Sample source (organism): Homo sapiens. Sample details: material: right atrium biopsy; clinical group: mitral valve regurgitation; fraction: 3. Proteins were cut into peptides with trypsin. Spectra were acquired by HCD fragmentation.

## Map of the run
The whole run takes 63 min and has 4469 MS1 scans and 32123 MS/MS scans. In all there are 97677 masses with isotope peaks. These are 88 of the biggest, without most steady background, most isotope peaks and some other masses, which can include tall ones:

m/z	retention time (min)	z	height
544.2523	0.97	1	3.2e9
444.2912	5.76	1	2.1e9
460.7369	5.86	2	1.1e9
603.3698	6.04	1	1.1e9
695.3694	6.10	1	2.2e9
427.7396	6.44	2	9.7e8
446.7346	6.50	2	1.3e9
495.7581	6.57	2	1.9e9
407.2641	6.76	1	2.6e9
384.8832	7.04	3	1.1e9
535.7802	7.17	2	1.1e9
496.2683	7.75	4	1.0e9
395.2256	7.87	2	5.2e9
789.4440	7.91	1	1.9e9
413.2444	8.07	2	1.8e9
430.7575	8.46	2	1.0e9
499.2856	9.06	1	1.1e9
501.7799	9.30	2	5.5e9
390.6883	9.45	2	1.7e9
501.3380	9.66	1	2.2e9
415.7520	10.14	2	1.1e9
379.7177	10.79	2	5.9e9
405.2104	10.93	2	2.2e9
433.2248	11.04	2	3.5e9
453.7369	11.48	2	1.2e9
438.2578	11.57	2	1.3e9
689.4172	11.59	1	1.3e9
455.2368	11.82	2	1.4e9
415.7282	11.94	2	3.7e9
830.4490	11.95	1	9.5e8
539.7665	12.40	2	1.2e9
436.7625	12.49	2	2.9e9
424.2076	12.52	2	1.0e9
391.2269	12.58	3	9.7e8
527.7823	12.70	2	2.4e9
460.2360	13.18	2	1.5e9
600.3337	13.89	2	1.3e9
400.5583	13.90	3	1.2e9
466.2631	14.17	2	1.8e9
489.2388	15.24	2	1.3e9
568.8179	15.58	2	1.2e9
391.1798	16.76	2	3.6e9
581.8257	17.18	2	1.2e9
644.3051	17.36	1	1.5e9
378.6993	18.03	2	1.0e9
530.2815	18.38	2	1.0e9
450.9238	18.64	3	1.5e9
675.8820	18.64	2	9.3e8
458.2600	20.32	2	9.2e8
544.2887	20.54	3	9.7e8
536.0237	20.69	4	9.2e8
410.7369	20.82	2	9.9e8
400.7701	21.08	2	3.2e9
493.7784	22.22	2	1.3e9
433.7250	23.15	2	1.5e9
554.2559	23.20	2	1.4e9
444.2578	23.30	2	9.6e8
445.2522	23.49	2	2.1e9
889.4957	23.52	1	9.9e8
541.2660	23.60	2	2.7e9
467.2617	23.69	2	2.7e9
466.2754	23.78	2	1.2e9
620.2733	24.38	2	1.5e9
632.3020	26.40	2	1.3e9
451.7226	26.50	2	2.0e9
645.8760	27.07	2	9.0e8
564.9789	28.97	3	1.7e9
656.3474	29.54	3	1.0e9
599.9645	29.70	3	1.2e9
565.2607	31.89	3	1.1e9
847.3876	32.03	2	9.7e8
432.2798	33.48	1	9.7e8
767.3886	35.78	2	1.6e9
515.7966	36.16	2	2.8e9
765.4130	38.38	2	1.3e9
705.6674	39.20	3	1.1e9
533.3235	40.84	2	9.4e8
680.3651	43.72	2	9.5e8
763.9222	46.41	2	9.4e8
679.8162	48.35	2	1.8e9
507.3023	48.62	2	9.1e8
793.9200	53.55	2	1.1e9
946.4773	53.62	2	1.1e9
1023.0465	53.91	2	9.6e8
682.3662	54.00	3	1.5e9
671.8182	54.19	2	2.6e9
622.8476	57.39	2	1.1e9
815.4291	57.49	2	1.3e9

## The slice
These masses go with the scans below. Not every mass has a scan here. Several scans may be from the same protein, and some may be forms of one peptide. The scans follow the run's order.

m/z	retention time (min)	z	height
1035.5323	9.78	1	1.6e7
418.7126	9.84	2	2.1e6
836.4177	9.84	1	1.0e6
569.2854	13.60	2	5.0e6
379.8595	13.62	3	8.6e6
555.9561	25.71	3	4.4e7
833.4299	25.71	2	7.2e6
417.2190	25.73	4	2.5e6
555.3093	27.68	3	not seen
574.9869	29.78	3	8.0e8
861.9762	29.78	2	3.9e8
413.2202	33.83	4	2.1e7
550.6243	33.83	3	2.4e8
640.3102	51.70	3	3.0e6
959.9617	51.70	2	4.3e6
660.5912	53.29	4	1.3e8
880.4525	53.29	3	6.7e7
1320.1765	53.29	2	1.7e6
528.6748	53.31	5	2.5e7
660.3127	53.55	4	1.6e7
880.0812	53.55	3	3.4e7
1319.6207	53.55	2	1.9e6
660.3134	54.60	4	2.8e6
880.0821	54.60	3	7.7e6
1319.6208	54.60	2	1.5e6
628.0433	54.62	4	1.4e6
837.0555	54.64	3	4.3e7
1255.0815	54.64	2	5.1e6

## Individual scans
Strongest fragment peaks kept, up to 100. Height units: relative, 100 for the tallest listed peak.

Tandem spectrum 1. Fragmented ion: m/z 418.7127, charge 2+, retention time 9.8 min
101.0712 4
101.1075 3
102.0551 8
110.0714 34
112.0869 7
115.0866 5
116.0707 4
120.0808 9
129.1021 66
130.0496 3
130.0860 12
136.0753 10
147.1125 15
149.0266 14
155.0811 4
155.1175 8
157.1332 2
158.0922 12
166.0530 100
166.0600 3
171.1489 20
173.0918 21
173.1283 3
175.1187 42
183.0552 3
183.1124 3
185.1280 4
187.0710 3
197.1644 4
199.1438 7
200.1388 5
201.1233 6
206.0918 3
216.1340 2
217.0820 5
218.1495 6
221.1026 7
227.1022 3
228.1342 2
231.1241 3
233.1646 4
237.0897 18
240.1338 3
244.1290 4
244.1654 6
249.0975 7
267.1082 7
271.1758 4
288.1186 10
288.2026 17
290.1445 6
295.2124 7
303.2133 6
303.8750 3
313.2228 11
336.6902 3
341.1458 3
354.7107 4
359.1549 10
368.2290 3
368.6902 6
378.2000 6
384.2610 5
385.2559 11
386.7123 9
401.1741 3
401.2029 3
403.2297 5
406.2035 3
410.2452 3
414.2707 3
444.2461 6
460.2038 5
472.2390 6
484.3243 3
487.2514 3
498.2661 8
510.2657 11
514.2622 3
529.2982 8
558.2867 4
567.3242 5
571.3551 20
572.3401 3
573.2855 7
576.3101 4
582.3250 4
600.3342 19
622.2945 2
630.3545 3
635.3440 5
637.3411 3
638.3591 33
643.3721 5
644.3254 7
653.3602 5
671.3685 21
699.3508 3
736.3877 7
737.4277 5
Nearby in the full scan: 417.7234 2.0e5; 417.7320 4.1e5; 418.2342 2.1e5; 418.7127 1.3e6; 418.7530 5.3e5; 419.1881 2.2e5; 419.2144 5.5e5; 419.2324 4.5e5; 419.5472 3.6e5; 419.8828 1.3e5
Fragment ions: y1+ = 166.0530, y2+ = 237.0897, b2+ = 200.1388, b3+ = 313.2228, b4+ = 414.2707, b5+ = 529.2982, b6+ = 600.3342, b7+ = 671.3685, y1-CH4SO+ = 102.0551, y2-CH4SO+ = 173.0918, y3-CH4SO+ = 244.1290, y4-CH4SO+ = 359.1549, y5-CH4SO+ = 460.2038, y6-CH4SO+ = 573.2855, y7-CH4SO+ = 644.3254, b2-NH3+ = 183.1124, b3-H2O+ = 295.2124, b6-H2O+ = 582.3250, b7-H2O+ = 653.3602, a1+ = 101.1075, a6+ = 572.3401, a7+ = 643.3721, prec-CH4SO++ = 386.7123, int(TDA) = 288.1186, int(AITD) = 401.2029
Leading candidate: KAITDAAM(+15.99)
Conf.: very strong
Protein: Myosin-6 (MYH6, P13533) (or a close relative)

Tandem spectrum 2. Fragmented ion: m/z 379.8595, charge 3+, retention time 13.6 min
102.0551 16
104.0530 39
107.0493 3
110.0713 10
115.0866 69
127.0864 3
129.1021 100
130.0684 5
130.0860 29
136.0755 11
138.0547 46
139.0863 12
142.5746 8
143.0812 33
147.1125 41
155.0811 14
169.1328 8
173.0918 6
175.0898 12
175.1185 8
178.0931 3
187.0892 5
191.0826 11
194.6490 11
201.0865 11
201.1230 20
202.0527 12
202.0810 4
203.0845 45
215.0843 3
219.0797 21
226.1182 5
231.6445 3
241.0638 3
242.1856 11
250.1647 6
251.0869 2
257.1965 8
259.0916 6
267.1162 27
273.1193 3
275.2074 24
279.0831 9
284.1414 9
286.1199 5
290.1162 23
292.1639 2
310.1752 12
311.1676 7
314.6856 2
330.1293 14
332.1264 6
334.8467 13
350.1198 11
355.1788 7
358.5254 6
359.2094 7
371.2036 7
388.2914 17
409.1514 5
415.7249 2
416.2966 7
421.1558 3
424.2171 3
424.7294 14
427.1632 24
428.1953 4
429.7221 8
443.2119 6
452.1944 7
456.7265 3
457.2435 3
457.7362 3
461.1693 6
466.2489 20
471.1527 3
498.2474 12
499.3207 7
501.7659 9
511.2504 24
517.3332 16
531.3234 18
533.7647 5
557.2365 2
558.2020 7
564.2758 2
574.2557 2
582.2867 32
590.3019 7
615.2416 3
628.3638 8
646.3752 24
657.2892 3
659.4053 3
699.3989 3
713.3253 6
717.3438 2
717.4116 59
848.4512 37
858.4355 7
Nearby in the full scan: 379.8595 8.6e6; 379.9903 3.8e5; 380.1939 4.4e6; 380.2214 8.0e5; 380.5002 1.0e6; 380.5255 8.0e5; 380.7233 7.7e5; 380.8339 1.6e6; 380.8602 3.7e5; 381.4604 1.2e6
Fragment ions: y1+ = 147.1125, y2+ = 275.2074, y3+ = 388.2914, y3++ = 194.6490, y4+ = 517.3332, y5+ = 646.3752, y6+ = 717.4116, y6++ = 359.2094, y7+ = 848.4512, y7++ = 424.7294, y8++ = 498.2474, y9++ = 533.7647, b2+ = 143.0812, b3+ = 290.1162, b4+ = 421.1558, y1-H2O+ = 129.1021, y1-NH3+ = 130.0860, y2-H2O+ = 257.1965, y4-H2O+ = 499.3207, y4-H2O++ = 250.1647, y5-H2O+ = 628.3638, y5-H2O++ = 314.6856, y6-H2O+ = 699.3989, y7-H2O++ = 415.7249, y8-CH4SO++ = 466.2489, y9-CH4SO++ = 501.7659, b3-CH4SO+ = 226.1182, b5-CH4SO+ = 428.1953, b6-CH4SO+ = 557.2365, a2+ = 115.0866, prec-CH4SO+++ = 358.5254, int(AEE) = 330.1293, int(MAE) = 332.1264, int(AM(+15.99)M) = 350.1198, int(AEEL) = 443.2119, int(MAEE) = 461.1693, imm E = 102.0551, imm M = 104.0530
Leading candidate: AAM(+15.99)MAEELKK
Conf.: very strong
Protein: Myosin-6 (MYH6, P13533) (or a close relative)

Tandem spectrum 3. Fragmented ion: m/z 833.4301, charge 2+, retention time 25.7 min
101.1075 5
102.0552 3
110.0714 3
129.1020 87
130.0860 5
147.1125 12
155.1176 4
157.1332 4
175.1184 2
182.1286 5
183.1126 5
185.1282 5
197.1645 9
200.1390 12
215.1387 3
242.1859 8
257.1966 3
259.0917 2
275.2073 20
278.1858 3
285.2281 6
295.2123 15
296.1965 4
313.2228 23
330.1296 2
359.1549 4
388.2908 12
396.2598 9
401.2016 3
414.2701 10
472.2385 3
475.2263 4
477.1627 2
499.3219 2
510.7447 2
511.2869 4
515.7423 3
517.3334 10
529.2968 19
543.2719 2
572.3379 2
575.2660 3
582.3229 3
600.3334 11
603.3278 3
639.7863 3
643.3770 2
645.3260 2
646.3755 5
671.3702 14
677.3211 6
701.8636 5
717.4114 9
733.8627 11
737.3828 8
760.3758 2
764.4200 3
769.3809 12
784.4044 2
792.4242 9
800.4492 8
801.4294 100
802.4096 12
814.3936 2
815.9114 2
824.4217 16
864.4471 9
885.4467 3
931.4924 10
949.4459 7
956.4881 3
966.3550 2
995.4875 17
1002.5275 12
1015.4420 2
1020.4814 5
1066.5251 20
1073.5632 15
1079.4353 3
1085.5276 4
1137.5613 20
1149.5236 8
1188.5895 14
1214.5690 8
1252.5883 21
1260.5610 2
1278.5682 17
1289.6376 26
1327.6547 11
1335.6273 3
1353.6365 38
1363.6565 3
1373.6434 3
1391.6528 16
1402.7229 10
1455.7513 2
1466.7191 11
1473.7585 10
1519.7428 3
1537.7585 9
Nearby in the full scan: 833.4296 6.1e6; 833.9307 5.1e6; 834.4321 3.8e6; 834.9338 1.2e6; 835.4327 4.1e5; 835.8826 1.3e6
Against scan 2, the neutral mass is about 528.29 Da heavier. Recurring here: that scan's y1+, y2+, y3+, y4+, y5+ and y6+. Moved by the same mass: scan 2's b2+ to 671.3702 (b7+ here), b4+ to 949.4459 (b9+ here).
Fragment ions: y1+ = 147.1125, y2+ = 275.2073, y3+ = 388.2908, y4+ = 517.3334, y5+ = 646.3755, y6+ = 717.4114, y7+ = 864.4471, y8+ = 995.4875, y9+ = 1066.5251, y10+ = 1137.5613, y11+ = 1252.5883, y12+ = 1353.6365, y12++ = 677.3211, y13+ = 1466.7191, y13++ = 733.8627, y14+ = 1537.7585, y14++ = 769.3809, b2+ = 200.1390, b3+ = 313.2228, b4+ = 414.2701, b5+ = 529.2968, b6+ = 600.3334, b7+ = 671.3702, b8+ = 802.4096, b9+ = 949.4459, b9++ = 475.2263, b10+ = 1020.4814, b10++ = 510.7447, b11+ = 1149.5236, b11++ = 575.2660, b12+ = 1278.5682, b12++ = 639.7863, b13+ = 1391.6528, b14+ = 1519.7428, b14++ = 760.3758, y1-H2O+ = 129.1020, y1-NH3+ = 130.0860, y2-H2O+ = 257.1966, y4-H2O+ = 499.3219, y7-CH4SO+ = 800.4492, y8-CH4SO+ = 931.4924, y9-CH4SO+ = 1002.5275, y10-CH4SO+ = 1073.5632, y11-CH4SO+ = 1188.5895, y12-CH4SO+ = 1289.6376, y12-H2O+ = 1335.6273, y12-CH4SO++ = 645.3260, y13-CH4SO+ = 1402.7229, y13-CH4SO++ = 701.8636, y14-CH4SO+ = 1473.7585, y14-CH4SO++ = 737.3828, b2-H2O+ = 182.1286, b2-NH3+ = 183.1126, b3-H2O+ = 295.2123, b3-NH3+ = 296.1965, b4-H2O+ = 396.2598, b5-H2O+ = 511.2869, b6-H2O+ = 582.3229, b8-H2O+ = 784.4044, b9-CH4SO+ = 885.4467, b10-CH4SO+ = 956.4881, b11-CH4SO+ = 1085.5276, b12-CH4SO+ = 1214.5690, b12-H2O+ = 1260.5610, b13-CH4SO+ = 1327.6547, b13-H2O+ = 1373.6434, b14-CH4SO+ = 1455.7513, a1+ = 101.1075, a3+ = 285.2281, a6+ = 572.3379, a7+ = 643.3770, a13+ = 1363.6565, prec-CH4SO++ = 801.4294, prec-H2O++ = 824.4217, int(AI-CO) = 157.1332, int(AI) = 185.1282, int(IT) = 215.1387, int(LK) = 242.1859, int(EE) = 259.0917, int(AEE) = 330.1296, int(TDAA) = 359.1549, int(AITD) = 401.2016, int(M(+15.99)AEE) = 477.1627, imm E = 102.0552
Leading candidate: KAITDAAMM(+15.99)AEELKK
Conf.: very strong
Protein: Myosin-6 (MYH6, P13533) (or a close relative)

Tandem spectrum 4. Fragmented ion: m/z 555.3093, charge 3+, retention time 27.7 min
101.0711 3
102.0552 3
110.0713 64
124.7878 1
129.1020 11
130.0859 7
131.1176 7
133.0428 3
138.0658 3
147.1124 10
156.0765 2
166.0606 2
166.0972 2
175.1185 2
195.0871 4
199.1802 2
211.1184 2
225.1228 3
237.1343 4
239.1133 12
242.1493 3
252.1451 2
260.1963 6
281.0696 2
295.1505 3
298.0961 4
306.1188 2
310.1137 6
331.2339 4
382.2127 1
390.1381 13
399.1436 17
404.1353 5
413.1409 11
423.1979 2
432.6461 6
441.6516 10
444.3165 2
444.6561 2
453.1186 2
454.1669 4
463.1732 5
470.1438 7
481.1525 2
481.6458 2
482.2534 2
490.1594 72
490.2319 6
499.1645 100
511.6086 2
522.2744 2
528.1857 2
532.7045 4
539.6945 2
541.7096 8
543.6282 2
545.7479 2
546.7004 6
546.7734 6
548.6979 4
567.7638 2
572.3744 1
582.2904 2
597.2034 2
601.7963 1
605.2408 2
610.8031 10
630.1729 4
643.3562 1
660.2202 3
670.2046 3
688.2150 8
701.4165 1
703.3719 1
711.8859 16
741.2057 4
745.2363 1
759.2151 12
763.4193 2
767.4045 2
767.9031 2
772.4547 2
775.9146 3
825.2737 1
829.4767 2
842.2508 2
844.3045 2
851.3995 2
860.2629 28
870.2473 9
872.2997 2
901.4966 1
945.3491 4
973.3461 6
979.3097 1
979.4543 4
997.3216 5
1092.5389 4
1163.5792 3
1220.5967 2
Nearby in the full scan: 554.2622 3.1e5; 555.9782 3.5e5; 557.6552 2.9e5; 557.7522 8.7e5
Fragment ions: y1+ = 147.1124, y2+ = 260.1963, y3+ = 331.2339, y4+ = 444.3165, y5+ = 572.3744, y6+ = 701.4165, y7+ = 772.4547, y8+ = 901.4966, y11++ = 643.3562, y12++ = 711.8859, y13++ = 775.9146, b2+ = 242.1493, b6+ = 763.4193, b6++ = 382.2127, b8++ = 482.2534, b9+ = 1092.5389, b9++ = 546.7734, b10+ = 1220.5967, b10++ = 610.8031, y1-H2O+ = 129.1020, y1-NH3+ = 130.0859, y12-NH3++ = 703.3719, y13-NH3++ = 767.4045, b2-NH3+ = 225.1228, b10-H2O++ = 601.7963, int(HRLD) = 522.2744, imm Q = 101.0711, imm E = 102.0552, imm H = 110.0713, y13-NH3++ M+1 = 767.9031
Leading candidate: LQHRLDEAEQLALK
Conf.: weak
Other contenders: LQHRLDEAEQIALK (weak)
These differ only by I and L, which have the same mass.
Protein: Myosin-6 (MYH6, P13533) (or a close relative)

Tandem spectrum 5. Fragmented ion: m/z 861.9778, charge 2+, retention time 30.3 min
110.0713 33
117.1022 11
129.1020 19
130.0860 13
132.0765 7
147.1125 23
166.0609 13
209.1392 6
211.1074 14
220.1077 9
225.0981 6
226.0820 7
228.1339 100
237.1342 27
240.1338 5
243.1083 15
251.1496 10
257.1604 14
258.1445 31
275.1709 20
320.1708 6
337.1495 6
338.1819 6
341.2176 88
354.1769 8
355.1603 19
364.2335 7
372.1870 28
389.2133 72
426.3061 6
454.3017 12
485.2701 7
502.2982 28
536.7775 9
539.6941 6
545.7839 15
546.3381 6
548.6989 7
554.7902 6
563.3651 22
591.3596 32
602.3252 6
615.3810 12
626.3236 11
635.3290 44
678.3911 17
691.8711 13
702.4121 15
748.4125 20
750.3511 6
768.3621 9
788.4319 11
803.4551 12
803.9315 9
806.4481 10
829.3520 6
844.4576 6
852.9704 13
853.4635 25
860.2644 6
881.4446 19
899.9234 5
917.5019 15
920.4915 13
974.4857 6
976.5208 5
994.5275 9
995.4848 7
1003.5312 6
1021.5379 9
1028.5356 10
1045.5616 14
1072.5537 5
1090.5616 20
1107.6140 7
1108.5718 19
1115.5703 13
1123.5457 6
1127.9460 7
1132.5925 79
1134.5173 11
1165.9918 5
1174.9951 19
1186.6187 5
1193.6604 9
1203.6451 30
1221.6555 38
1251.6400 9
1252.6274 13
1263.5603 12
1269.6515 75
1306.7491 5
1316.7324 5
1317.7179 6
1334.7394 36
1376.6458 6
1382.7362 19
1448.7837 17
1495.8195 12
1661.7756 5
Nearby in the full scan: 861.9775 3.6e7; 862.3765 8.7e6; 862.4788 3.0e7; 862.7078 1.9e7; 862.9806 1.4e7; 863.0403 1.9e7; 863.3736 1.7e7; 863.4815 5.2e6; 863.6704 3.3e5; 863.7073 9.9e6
Fragment ions: y1+ = 147.1125, y2+ = 275.1709, y3+ = 389.2133, y4+ = 502.2982, y5+ = 615.3810, y6+ = 702.4121, y7+ = 803.4551, y8+ = 917.5019, y9+ = 1045.5616, y10+ = 1132.5925, y11+ = 1269.6515, y11++ = 635.3290, y12+ = 1382.7362, y12++ = 691.8711, y13+ = 1495.8195, y13++ = 748.4125, b2+ = 228.1339, b3+ = 341.2176, b4+ = 454.3017, b5+ = 591.3596, b6+ = 678.3911, b7+ = 806.4481, b8+ = 920.4915, b9+ = 1021.5379, b10+ = 1108.5718, b10++ = 554.7902, b11+ = 1221.6555, b12+ = 1334.7394, b13+ = 1448.7837, y1-H2O+ = 129.1020, y1-NH3+ = 130.0860, y2-H2O+ = 257.1604, y2-NH3+ = 258.1445, y3-NH3+ = 372.1870, y4-NH3+ = 485.2701, y9-NH3+ = 1028.5356, y10-NH3+ = 1115.5703, y11-H2O+ = 1251.6400, y11-NH3+ = 1252.6274, y11-H2O++ = 626.3236, y14-NH3++ = 803.9315, b2-NH3+ = 211.1074, b7-H2O+ = 788.4319, b9-H2O+ = 1003.5312, b10-H2O+ = 1090.5616, b10-H2O++ = 545.7839, b11-H2O+ = 1203.6451, b11-H2O++ = 602.3252, b12-H2O+ = 1316.7324, b12-NH3+ = 1317.7179, a4+ = 426.3061, a5+ = 563.3651, a11+ = 1193.6604, a12+ = 1306.7491, prec-H2O++ = 852.9704, prec-NH3++ = 853.4635, int(HS) = 225.0981, int(QN) = 243.1083, int(LH) = 251.1496, int(LHS-H2O) = 320.1708, int(LHS) = 338.1819, int(LLH) = 364.2335, imm H = 110.0713
Leading candidate: VQLLHSQNTSLINQK
Conf.: very strong
Protein: Myosin-6 (MYH6, P13533) (or a close relative)

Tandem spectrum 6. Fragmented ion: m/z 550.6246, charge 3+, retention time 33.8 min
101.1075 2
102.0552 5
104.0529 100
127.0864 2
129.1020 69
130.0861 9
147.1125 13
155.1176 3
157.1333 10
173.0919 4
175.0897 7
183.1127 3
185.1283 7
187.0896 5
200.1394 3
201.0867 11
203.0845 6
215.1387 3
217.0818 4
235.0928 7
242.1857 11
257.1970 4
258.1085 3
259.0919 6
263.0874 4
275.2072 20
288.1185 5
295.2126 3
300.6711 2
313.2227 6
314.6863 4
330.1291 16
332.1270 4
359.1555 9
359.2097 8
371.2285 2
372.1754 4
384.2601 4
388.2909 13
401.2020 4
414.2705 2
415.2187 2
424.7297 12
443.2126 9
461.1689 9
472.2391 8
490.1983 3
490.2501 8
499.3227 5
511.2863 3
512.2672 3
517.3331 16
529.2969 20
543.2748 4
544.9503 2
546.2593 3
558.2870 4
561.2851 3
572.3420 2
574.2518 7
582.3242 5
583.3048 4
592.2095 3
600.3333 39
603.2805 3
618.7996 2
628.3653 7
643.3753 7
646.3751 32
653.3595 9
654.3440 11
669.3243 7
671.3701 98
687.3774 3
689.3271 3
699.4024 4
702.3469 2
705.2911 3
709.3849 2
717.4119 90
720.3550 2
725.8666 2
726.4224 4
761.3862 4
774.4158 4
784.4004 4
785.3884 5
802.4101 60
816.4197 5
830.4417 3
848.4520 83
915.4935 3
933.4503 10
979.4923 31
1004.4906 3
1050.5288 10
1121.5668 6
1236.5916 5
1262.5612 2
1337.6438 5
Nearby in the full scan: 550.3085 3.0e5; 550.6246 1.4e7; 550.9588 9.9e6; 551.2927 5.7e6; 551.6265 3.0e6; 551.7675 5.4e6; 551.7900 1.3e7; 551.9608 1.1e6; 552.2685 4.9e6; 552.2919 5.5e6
Against scan 3, this peptide measures about 15.99 Da lighter. Shared peaks include that scan's b7+, b8+, y1+, y2+, y3+, y4+, y5+ and y6+. Shifted by that mass: that scan's b9+ to 933.4503, b10+ to 1004.4906, b12+ to 1262.5612, y7+ to 848.4520, y8+ to 979.4923.
Fragment ions: y1+ = 147.1125, y2+ = 275.2072, y3+ = 388.2909, y4+ = 517.3331, y5+ = 646.3751, y6+ = 717.4119, y6++ = 359.2097, y7+ = 848.4520, y7++ = 424.7297, y8+ = 979.4923, y8++ = 490.2501, y9+ = 1050.5288, y10+ = 1121.5668, y10++ = 561.2851, y11+ = 1236.5916, y11++ = 618.7996, y12+ = 1337.6438, y12++ = 669.3243, y13++ = 725.8666, y14++ = 761.3862, b2+ = 200.1394, b3+ = 313.2227, b4+ = 414.2705, b5+ = 529.2969, b6+ = 600.3333, b6++ = 300.6711, b7+ = 671.3701, b8+ = 802.4101, b9+ = 933.4503, b10+ = 1004.4906, b12+ = 1262.5612, y1-H2O+ = 129.1020, y1-NH3+ = 130.0861, y2-H2O+ = 257.1970, y4-H2O+ = 499.3227, y5-H2O+ = 628.3653, y5-H2O++ = 314.6863, y6-H2O+ = 699.4024, y7-H2O+ = 830.4417, b2-NH3+ = 183.1127, b3-H2O+ = 295.2126, b5-H2O+ = 511.2863, b5-NH3+ = 512.2672, b6-H2O+ = 582.3242, b6-NH3+ = 583.3048, b7-H2O+ = 653.3595, b7-NH3+ = 654.3440, b8-H2O+ = 784.4004, b8-NH3+ = 785.3884, a1+ = 101.1075, a6+ = 572.3420, a7+ = 643.3753, a8+ = 774.4158, prec-NH3+++ = 544.9503, int(AI-CO) = 157.1333, int(AE-CO) = 173.0919, int(AM-CO) = 175.0897, int(AI) = 185.1283, int(AE) = 201.0867, int(AM) = 203.0845, int(IT) = 215.1387, int(TD) = 217.0818, int(MM-CO) = 235.0928, int(LK) = 242.1857, int(DAA) = 258.1085, int(EE) = 259.0919, int(MM) = 263.0874, int(TDA) = 288.1185, int(AEE) = 330.1291, int(MAE) = 332.1270, int(TDAA) = 359.1555, int(ELK) = 371.2285, int(EEL) = 372.1754, int(AITD) = 401.2020, int(AEEL) = 443.2126, int(MAEE) = 461.1689, imm E = 102.0552, imm M = 104.0529
Leading candidate: KAITDAAMMAEELKK
Conf.: very strong
Protein: Myosin-6 (MYH6, P13533) (or a close relative)

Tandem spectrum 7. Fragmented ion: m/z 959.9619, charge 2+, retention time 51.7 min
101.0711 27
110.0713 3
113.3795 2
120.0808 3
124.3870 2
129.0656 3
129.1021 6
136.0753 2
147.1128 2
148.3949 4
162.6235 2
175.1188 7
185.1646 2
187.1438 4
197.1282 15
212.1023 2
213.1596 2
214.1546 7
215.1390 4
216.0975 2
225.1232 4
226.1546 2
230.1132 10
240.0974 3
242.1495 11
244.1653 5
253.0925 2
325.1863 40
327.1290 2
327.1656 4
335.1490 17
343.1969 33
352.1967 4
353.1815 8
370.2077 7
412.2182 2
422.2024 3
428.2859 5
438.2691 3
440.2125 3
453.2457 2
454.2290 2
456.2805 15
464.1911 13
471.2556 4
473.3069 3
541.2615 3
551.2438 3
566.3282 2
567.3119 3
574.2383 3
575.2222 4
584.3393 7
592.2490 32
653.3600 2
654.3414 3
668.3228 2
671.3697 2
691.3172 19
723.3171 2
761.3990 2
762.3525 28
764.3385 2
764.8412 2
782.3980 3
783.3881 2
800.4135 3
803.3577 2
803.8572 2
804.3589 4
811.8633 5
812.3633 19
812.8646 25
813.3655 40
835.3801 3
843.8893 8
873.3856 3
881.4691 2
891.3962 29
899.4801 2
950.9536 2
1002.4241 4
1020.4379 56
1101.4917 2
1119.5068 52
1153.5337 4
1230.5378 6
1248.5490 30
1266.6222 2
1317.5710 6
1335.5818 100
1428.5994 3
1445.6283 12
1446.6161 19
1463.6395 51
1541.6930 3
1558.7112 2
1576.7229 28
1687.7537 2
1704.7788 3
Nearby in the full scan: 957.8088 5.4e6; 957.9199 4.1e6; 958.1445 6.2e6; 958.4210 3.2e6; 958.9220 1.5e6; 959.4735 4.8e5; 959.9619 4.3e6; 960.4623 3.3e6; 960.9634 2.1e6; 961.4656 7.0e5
Fragment ions: y1+ = 175.1188, y2+ = 335.1490, y3+ = 464.1911, y4+ = 592.2490, y5+ = 691.3172, y6+ = 762.3525, y7+ = 891.3962, y8+ = 1020.4379, y9+ = 1119.5068, y10+ = 1248.5490, y11+ = 1335.5818, y12+ = 1463.6395, y13+ = 1576.7229, y14+ = 1704.7788, b2+ = 215.1390, b3+ = 343.1969, b4+ = 456.2805, b5+ = 584.3393, b6+ = 671.3697, b7+ = 800.4135, b8+ = 899.4801, y4-H2O+ = 574.2383, y4-NH3+ = 575.2222, y7-H2O+ = 873.3856, y8-H2O+ = 1002.4241, y9-H2O+ = 1101.4917, y10-H2O+ = 1230.5378, y11-H2O+ = 1317.5710, y12-H2O+ = 1445.6283, y12-NH3+ = 1446.6161, y12-H2O++ = 723.3171, y13-H2O+ = 1558.7112, y14-NH3+ = 1687.7537, y14-H2O++ = 843.8893, b2-H2O+ = 197.1282, b3-H2O+ = 325.1863, b4-H2O+ = 438.2691, b5-H2O+ = 566.3282, b5-NH3+ = 567.3119, b6-H2O+ = 653.3600, b6-NH3+ = 654.3414, b7-H2O+ = 782.3980, b7-NH3+ = 783.3881, b8-H2O+ = 881.4691, a2+ = 187.1438, a4+ = 428.2859, prec-H2O++ = 950.9536, int(TQ-H2O) = 212.1023, int(QL-CO) = 214.1546, int(QS) = 216.0975, int(TQ) = 230.1132, int(QL) = 242.1495, int(QLQ) = 370.2077, int(TQLQ) = 471.2556, imm Q = 101.0711
Leading candidate: LTQLQSEVEEAVQEC(+57.02)R
Conf.: very strong
Protein: Myosin-6 (MYH6, P13533)

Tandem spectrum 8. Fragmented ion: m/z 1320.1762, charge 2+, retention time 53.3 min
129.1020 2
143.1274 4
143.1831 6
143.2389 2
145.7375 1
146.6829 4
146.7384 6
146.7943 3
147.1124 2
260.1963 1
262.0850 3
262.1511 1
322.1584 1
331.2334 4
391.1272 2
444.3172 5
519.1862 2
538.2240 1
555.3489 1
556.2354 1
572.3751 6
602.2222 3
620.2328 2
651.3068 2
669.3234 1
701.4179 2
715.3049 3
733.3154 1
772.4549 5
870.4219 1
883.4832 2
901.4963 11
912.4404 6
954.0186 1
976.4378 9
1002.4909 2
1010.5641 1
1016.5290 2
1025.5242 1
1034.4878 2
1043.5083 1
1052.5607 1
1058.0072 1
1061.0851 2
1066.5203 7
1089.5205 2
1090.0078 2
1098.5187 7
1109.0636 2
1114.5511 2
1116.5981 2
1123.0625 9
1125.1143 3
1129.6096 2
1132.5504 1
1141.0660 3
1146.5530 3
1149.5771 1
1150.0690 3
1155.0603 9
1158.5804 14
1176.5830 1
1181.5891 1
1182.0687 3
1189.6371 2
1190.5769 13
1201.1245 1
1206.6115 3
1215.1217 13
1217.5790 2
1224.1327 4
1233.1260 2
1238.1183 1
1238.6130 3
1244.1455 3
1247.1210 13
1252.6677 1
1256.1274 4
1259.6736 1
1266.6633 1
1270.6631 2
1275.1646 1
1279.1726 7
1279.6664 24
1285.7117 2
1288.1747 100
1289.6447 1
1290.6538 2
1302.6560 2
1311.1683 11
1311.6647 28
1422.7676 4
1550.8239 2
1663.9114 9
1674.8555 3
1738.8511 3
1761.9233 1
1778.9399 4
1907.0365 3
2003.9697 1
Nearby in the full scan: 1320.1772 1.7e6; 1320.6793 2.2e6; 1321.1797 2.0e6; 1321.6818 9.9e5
Fragment ions: y1+ = 147.1124, y2+ = 260.1963, y3+ = 331.2334, y4+ = 444.3172, y5+ = 572.3751, y6+ = 701.4179, y7+ = 772.4549, y8+ = 901.4963, y9+ = 1016.5290, y10+ = 1129.6096, y11+ = 1285.7117, y12+ = 1422.7676, y13+ = 1550.8239, y14+ = 1663.9114, y15+ = 1778.9399, y16+ = 1907.0365, y16++ = 954.0186, y17++ = 1010.5641, y18++ = 1061.0851, y19++ = 1125.1143, y20++ = 1189.6371, b2+ = 262.0850, b3+ = 391.1272, b4+ = 519.1862, b5+ = 620.2328, b6+ = 733.3154, b8+ = 976.4378, b9+ = 1089.5205, b10+ = 1217.5790, b14+ = 1738.8511, b17++ = 1034.4878, b18++ = 1098.5187, b19++ = 1155.0603, b20++ = 1190.5769, b21++ = 1247.1210, y1-H2O+ = 129.1020, y5-NH3+ = 555.3489, y8-H2O+ = 883.4832, y15-NH3+ = 1761.9233, y19-NH3++ = 1116.5981, b5-CH4SO+ = 556.2354, b5-H2O+ = 602.2222, b6-CH4SO+ = 669.3234, b6-H2O+ = 715.3049, b8-CH4SO+ = 912.4404, b9-CH4SO+ = 1025.5242, b14-CH4SO+ = 1674.8555, b17-CH4SO+ = 2003.9697, b18-NH3++ = 1090.0078, b19-NH3++ = 1146.5530, b20-NH3++ = 1182.0687, b21-H2O++ = 1238.1183, b21-NH3++ = 1238.6130, prec-CH4SO++ = 1288.1747, prec-H2O++ = 1311.1683, prec-NH3++ = 1311.6647
Leading candidate: NM(+15.99)EQTIKDLQHRLDEAEQIALK
Conf.: very strong
Protein: Myosin-6 (MYH6, P13533) (or a close relative)

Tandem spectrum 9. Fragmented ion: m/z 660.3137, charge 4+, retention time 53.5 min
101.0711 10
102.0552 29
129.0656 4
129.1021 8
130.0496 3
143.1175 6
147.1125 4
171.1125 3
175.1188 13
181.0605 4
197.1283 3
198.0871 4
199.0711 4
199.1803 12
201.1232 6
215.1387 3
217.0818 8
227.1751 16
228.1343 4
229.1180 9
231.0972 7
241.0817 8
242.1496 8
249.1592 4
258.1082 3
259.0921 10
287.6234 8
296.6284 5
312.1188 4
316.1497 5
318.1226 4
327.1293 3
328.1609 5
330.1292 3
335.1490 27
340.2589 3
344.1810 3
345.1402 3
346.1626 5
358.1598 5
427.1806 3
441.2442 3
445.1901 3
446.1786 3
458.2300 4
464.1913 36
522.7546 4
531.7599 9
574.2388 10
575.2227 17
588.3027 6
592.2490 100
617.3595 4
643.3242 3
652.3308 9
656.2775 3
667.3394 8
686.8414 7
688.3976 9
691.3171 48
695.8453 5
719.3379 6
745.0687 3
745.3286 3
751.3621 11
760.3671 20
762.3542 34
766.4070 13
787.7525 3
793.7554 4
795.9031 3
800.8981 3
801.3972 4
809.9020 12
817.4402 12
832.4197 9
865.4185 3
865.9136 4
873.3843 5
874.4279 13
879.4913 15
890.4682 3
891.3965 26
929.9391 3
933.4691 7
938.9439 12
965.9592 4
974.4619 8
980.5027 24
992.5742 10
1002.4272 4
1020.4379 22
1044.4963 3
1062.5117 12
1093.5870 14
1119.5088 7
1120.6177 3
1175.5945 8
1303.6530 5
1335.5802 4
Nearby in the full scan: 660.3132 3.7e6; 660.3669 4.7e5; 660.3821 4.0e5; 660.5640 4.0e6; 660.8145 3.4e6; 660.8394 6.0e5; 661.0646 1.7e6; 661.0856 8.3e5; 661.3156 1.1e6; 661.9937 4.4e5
Against scan 7, this peptide measures about 719.32 Da heavier. Recurring here: scan 7's y3+, y4+, y5+, y6+, y7+, y8+, y9+ and y11+. Moved by the same mass: that scan's b3+ to 1062.5117 (b9+ here), b4+ to 1175.5945 (b10+ here), b5+ to 1303.6530 (b11+ here).
Fragment ions: y1+ = 175.1188, y2+ = 335.1490, y3+ = 464.1913, y4+ = 592.2490, y4++ = 296.6284, y5+ = 691.3171, y5++ = 346.1626, y6+ = 762.3542, y7+ = 891.3965, y8+ = 1020.4379, y9+ = 1119.5088, y11+ = 1335.5802, b2++ = 129.1021, b6+ = 719.3379, b7+ = 832.4197, b8+ = 933.4691, b9+ = 1062.5117, b9++ = 531.7599, b10+ = 1175.5945, b10++ = 588.3027, b11+ = 1303.6530, b11++ = 652.3308, b12++ = 695.8453, b13++ = 760.3671, b14++ = 809.9020, b15++ = 874.4279, b16++ = 938.9439, b17++ = 974.4619, y2-NH3+ = 318.1226, y3-H2O+ = 446.1786, y4-H2O+ = 574.2388, y4-NH3+ = 575.2227, y4-H2O++ = 287.6234, y6-NH3+ = 745.3286, y7-H2O+ = 873.3843, y8-H2O+ = 1002.4272, b8-H2O++ = 458.2300, b9-H2O+ = 1044.4963, b9-H2O++ = 522.7546, b11-H2O++ = 643.3242, b12-H2O++ = 686.8414, b13-H2O++ = 751.3621, b14-H2O++ = 800.8981, b15-H2O++ = 865.4185, b15-NH3++ = 865.9136, b16-H2O++ = 929.9391, int(AV-CO) = 143.1175, int(AV) = 171.1125, int(LT-H2O) = 197.1283, int(ES-H2O) = 199.0711, int(DL-CO) = 201.1232, int(LT) = 215.1387, int(ES) = 217.0818, int(VQ) = 228.1343, int(DL) = 229.1180, int(TQ(+0.98)) = 231.0972, int(EE-H2O) = 241.0817, int(LQ) = 242.1496, int(QE) = 258.1082, int(EE) = 259.0921, int(EEA-H2O) = 312.1188, int(SDL) = 316.1497, int(QSE-H2O) = 327.1293, int(EEA) = 330.1292, int(LTQ(+0.98)) = 344.1810, int(QSE) = 345.1402, int(EVE) = 358.1598, int(ESDL) = 445.1901, imm Q = 101.0711, imm E = 102.0552, b14-H2O++ M+1 = 801.3972
Leading candidate: KKMESDLTQ(+0.98)LQSEVEEAVQEC(+57.02)R
Conf.: very strong
Protein: Myosin-6 (MYH6, P13533)

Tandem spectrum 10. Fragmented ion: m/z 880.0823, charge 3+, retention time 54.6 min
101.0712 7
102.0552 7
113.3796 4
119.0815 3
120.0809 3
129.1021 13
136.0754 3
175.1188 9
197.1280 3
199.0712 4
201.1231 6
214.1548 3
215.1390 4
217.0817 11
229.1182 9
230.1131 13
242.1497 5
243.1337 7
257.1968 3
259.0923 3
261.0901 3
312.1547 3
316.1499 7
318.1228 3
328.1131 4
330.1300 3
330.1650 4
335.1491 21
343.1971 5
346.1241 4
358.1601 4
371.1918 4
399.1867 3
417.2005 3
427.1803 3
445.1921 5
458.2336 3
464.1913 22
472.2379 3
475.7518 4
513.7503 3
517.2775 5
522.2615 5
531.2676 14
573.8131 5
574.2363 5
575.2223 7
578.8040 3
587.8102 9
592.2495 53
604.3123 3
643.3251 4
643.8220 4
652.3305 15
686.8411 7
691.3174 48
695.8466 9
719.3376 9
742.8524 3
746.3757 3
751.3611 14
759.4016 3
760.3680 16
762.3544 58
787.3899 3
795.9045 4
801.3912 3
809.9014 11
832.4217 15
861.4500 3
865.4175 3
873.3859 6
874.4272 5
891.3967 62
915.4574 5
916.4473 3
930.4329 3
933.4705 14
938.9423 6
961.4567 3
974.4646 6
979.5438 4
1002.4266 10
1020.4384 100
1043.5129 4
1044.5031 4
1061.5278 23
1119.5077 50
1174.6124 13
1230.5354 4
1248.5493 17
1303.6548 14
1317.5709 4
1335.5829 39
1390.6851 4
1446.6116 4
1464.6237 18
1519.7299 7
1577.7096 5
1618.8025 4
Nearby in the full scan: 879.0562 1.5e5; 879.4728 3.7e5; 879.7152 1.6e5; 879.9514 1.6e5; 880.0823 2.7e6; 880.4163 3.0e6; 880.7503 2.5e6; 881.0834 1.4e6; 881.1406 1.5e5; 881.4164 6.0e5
The same neutral mass as scan 9, in a different charge state. A modification may sit on another residue here, which would move the fragments between the two sites. Recurring here: scan 9's y3+, y4+, y5+, y6+, y7+, y8+, y9+ and y11+.
Fragment ions: y1+ = 175.1188, y2+ = 335.1491, y3+ = 464.1913, y4+ = 592.2495, y5+ = 691.3174, y6+ = 762.3544, y7+ = 891.3967, y8+ = 1020.4384, y9+ = 1119.5077, y10+ = 1248.5493, y11+ = 1335.5829, y12+ = 1464.6237, y13+ = 1577.7096, b2+ = 257.1968, b2++ = 129.1021, b4+ = 517.2775, b5+ = 604.3123, b6+ = 719.3376, b7+ = 832.4217, b8+ = 933.4705, b9+ = 1061.5278, b9++ = 531.2676, b10+ = 1174.6124, b10++ = 587.8102, b11+ = 1303.6548, b11++ = 652.3305, b12+ = 1390.6851, b12++ = 695.8466, b13+ = 1519.7299, b13++ = 760.3680, b14+ = 1618.8025, b14++ = 809.9014, b15++ = 874.4272, b16++ = 938.9423, b17++ = 974.4646, y2-NH3+ = 318.1228, y4-H2O+ = 574.2363, y4-NH3+ = 575.2223, y7-H2O+ = 873.3859, y8-H2O+ = 1002.4266, y10-H2O+ = 1230.5354, y11-H2O+ = 1317.5709, y12-H2O+ = 1446.6116, b8-H2O+ = 915.4574, b8-NH3+ = 916.4473, b8-H2O++ = 458.2336, b9-H2O+ = 1043.5129, b9-NH3+ = 1044.5031, b9-H2O++ = 522.2615, b10-H2O++ = 578.8040, b11-H2O++ = 643.3251, b11-NH3++ = 643.8220, b12-H2O++ = 686.8411, b13-H2O++ = 751.3611, b14-NH3++ = 801.3912, b15-H2O++ = 865.4175, b16-NH3++ = 930.4329, int(LT-H2O) = 197.1280, int(ES-H2O) = 199.0712, int(DL-CO) = 201.1231, int(QL-CO) = 214.1548, int(LT) = 215.1390, int(ES) = 217.0817, int(DL) = 229.1182, int(TQ) = 230.1131, int(QL) = 242.1497, int(LQ(+0.98)) = 243.1337, int(EE) = 259.0923, int(ME) = 261.0901, int(DLT-H2O) = 312.1547, int(SDL) = 316.1499, int(Q(+0.98)SE-H2O) = 328.1131, int(EEA) = 330.1300, int(DLT) = 330.1650, int(LTQ) = 343.1971, int(Q(+0.98)SE) = 346.1241, int(EVE) = 358.1601, int(QLQ(+0.98)) = 371.1918, int(SDLT) = 417.2005, int(ESDL) = 445.1921, int(TQLQ(+0.98)) = 472.2379, imm Q = 101.0712, imm E = 102.0552
Leading candidate: KKMESDLTQLQ(+0.98)SEVEEAVQEC(+57.02)R
Conf.: very strong
Protein: Myosin-6 (MYH6, P13533)

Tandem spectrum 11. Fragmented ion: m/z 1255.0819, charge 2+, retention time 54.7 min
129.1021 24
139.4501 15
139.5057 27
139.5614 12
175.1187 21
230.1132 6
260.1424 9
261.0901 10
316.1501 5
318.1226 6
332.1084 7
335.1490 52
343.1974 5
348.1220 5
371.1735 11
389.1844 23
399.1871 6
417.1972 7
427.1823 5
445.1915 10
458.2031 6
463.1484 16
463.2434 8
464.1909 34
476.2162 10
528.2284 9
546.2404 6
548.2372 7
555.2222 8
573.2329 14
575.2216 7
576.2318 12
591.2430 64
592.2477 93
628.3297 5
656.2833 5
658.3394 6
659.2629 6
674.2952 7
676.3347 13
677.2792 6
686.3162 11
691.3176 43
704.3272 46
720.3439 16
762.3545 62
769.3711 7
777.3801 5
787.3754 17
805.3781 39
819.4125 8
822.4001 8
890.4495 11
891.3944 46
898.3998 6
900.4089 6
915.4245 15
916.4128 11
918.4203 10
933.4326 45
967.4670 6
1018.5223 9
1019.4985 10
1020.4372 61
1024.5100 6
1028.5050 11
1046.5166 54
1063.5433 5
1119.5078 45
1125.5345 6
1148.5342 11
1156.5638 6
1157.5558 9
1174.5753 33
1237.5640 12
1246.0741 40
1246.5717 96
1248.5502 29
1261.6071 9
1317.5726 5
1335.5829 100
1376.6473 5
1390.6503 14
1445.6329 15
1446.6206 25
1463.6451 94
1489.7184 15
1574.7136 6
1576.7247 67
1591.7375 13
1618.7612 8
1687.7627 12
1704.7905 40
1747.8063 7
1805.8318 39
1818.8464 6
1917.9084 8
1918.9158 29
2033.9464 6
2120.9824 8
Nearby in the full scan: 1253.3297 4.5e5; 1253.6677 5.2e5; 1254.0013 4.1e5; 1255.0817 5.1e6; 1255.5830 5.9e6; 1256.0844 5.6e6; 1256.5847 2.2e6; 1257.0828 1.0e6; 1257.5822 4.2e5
Relative to scan 7, the neutral mass is about 590.24 Da heavier. Shared peaks include that scan's y7+, y8+, y9+, y10+, y11+, y12+, y13+ and y14+. Moved by the same mass: that scan's b2+ to 805.3781 (b7+ here), b3+ to 933.4326 (b8+ here), b4+ to 1046.5166 (b9+ here), b5+ to 1174.5753 (b10+ here), b6+ to 1261.6071 (b11+ here).
Fragment ions: y1+ = 175.1187, y2+ = 335.1490, y3+ = 464.1909, y4+ = 592.2477, y5+ = 691.3176, y6+ = 762.3545, y7+ = 891.3944, y8+ = 1020.4372, y9+ = 1119.5078, y10+ = 1248.5502, y11+ = 1335.5829, y12+ = 1463.6451, y13+ = 1576.7247, y14+ = 1704.7905, y15+ = 1805.8318, y16+ = 1918.9158, y17+ = 2033.9464, y18+ = 2120.9824, b2+ = 260.1424, b3+ = 389.1844, b4+ = 476.2162, b5+ = 591.2430, b6+ = 704.3272, b7+ = 805.3781, b8+ = 933.4326, b9+ = 1046.5166, b10+ = 1174.5753, b11+ = 1261.6071, b12+ = 1390.6503, b13+ = 1489.7184, b14+ = 1618.7612, b15+ = 1747.8063, b16+ = 1818.8464, b17+ = 1917.9084, y2-NH3+ = 318.1226, y4-NH3+ = 575.2216, y5-NH3+ = 674.2952, y11-H2O+ = 1317.5726, y12-H2O+ = 1445.6329, y12-NH3+ = 1446.6206, y14-NH3+ = 1687.7627, b3-H2O+ = 371.1735, b4-H2O+ = 458.2031, b5-H2O+ = 573.2329, b6-H2O+ = 686.3162, b8-H2O+ = 915.4245, b8-NH3+ = 916.4128, b9-H2O+ = 1028.5050, b10-H2O+ = 1156.5638, b10-NH3+ = 1157.5558, a6+ = 676.3347, a7+ = 777.3801, a9+ = 1018.5223, prec-H2O++ = 1246.0741, prec-NH3++ = 1246.5717, int(TQ) = 230.1132, int(ME) = 261.0901, int(SDL) = 316.1501, int(ESD) = 332.1084, int(LTQ) = 343.1974, int(MES) = 348.1220, int(SDLT) = 417.1972, int(ESDL) = 445.1915, int(MESD) = 463.1484
Leading candidate: KMESDLTQLQSEVEEAVQEC(+57.02)R
Conf.: very strong
Protein: Myosin-6 (MYH6, P13533)

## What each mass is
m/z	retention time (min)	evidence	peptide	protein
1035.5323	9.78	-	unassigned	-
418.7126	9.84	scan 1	KAITDAAM(+15.99)	MYH6 (or a close relative)
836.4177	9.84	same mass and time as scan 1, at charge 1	KAITDAAM(+15.99)	MYH6 (or a close relative)
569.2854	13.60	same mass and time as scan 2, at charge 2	AAM(+15.99)MAEELKK	MYH6 (or a close relative)
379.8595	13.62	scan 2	AAM(+15.99)MAEELKK	MYH6 (or a close relative)
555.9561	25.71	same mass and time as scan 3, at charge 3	KAITDAAMM(+15.99)AEELKK	MYH6 (or a close relative)
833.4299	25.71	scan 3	KAITDAAMM(+15.99)AEELKK	MYH6 (or a close relative)
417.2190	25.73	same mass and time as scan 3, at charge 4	KAITDAAMM(+15.99)AEELKK	MYH6 (or a close relative)
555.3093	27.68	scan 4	LQHRLDEAEQLALK (I or L uncertain)	MYH6 (or a close relative)
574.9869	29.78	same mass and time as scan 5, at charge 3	VQLLHSQNTSLINQK	MYH6 (or a close relative)
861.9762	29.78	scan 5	VQLLHSQNTSLINQK	MYH6 (or a close relative)
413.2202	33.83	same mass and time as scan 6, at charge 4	KAITDAAMMAEELKK	MYH6 (or a close relative)
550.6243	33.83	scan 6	KAITDAAMMAEELKK	MYH6 (or a close relative)
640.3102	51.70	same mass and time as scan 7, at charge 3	LTQLQSEVEEAVQEC(+57.02)R	MYH6
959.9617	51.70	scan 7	LTQLQSEVEEAVQEC(+57.02)R	MYH6
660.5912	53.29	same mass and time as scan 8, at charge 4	NM(+15.99)EQTIKDLQHRLDEAEQIALK	MYH6 (or a close relative)
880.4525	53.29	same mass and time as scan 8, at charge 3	NM(+15.99)EQTIKDLQHRLDEAEQIALK	MYH6 (or a close relative)
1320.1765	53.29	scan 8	NM(+15.99)EQTIKDLQHRLDEAEQIALK	MYH6 (or a close relative)
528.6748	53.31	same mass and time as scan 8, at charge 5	NM(+15.99)EQTIKDLQHRLDEAEQIALK	MYH6 (or a close relative)
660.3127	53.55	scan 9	KKMESDLTQ(+0.98)LQSEVEEAVQEC(+57.02)R	MYH6
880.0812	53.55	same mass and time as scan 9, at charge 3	KKMESDLTQ(+0.98)LQSEVEEAVQEC(+57.02)R	MYH6
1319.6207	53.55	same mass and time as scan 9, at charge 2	KKMESDLTQ(+0.98)LQSEVEEAVQEC(+57.02)R	MYH6
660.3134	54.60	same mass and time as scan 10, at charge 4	KKMESDLTQLQ(+0.98)SEVEEAVQEC(+57.02)R	MYH6
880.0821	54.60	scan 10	KKMESDLTQLQ(+0.98)SEVEEAVQEC(+57.02)R	MYH6
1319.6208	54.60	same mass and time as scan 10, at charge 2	KKMESDLTQLQ(+0.98)SEVEEAVQEC(+57.02)R	MYH6
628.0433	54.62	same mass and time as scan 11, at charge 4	KMESDLTQLQSEVEEAVQEC(+57.02)R	MYH6
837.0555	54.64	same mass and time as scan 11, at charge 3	KMESDLTQLQSEVEEAVQEC(+57.02)R	MYH6
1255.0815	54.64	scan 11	KMESDLTQLQSEVEEAVQEC(+57.02)R	MYH6

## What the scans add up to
- Scans 1, 2, 3, 4, 5, 6, 7, 8, 9, 10 and 11: 9 peptides of Myosin-6 (MYH6, P13533). These scans cover residues 1715-1751, 1759-1773 and 1787-1808 of its 1939 residues. 6 of the peptides could also come from a close relative.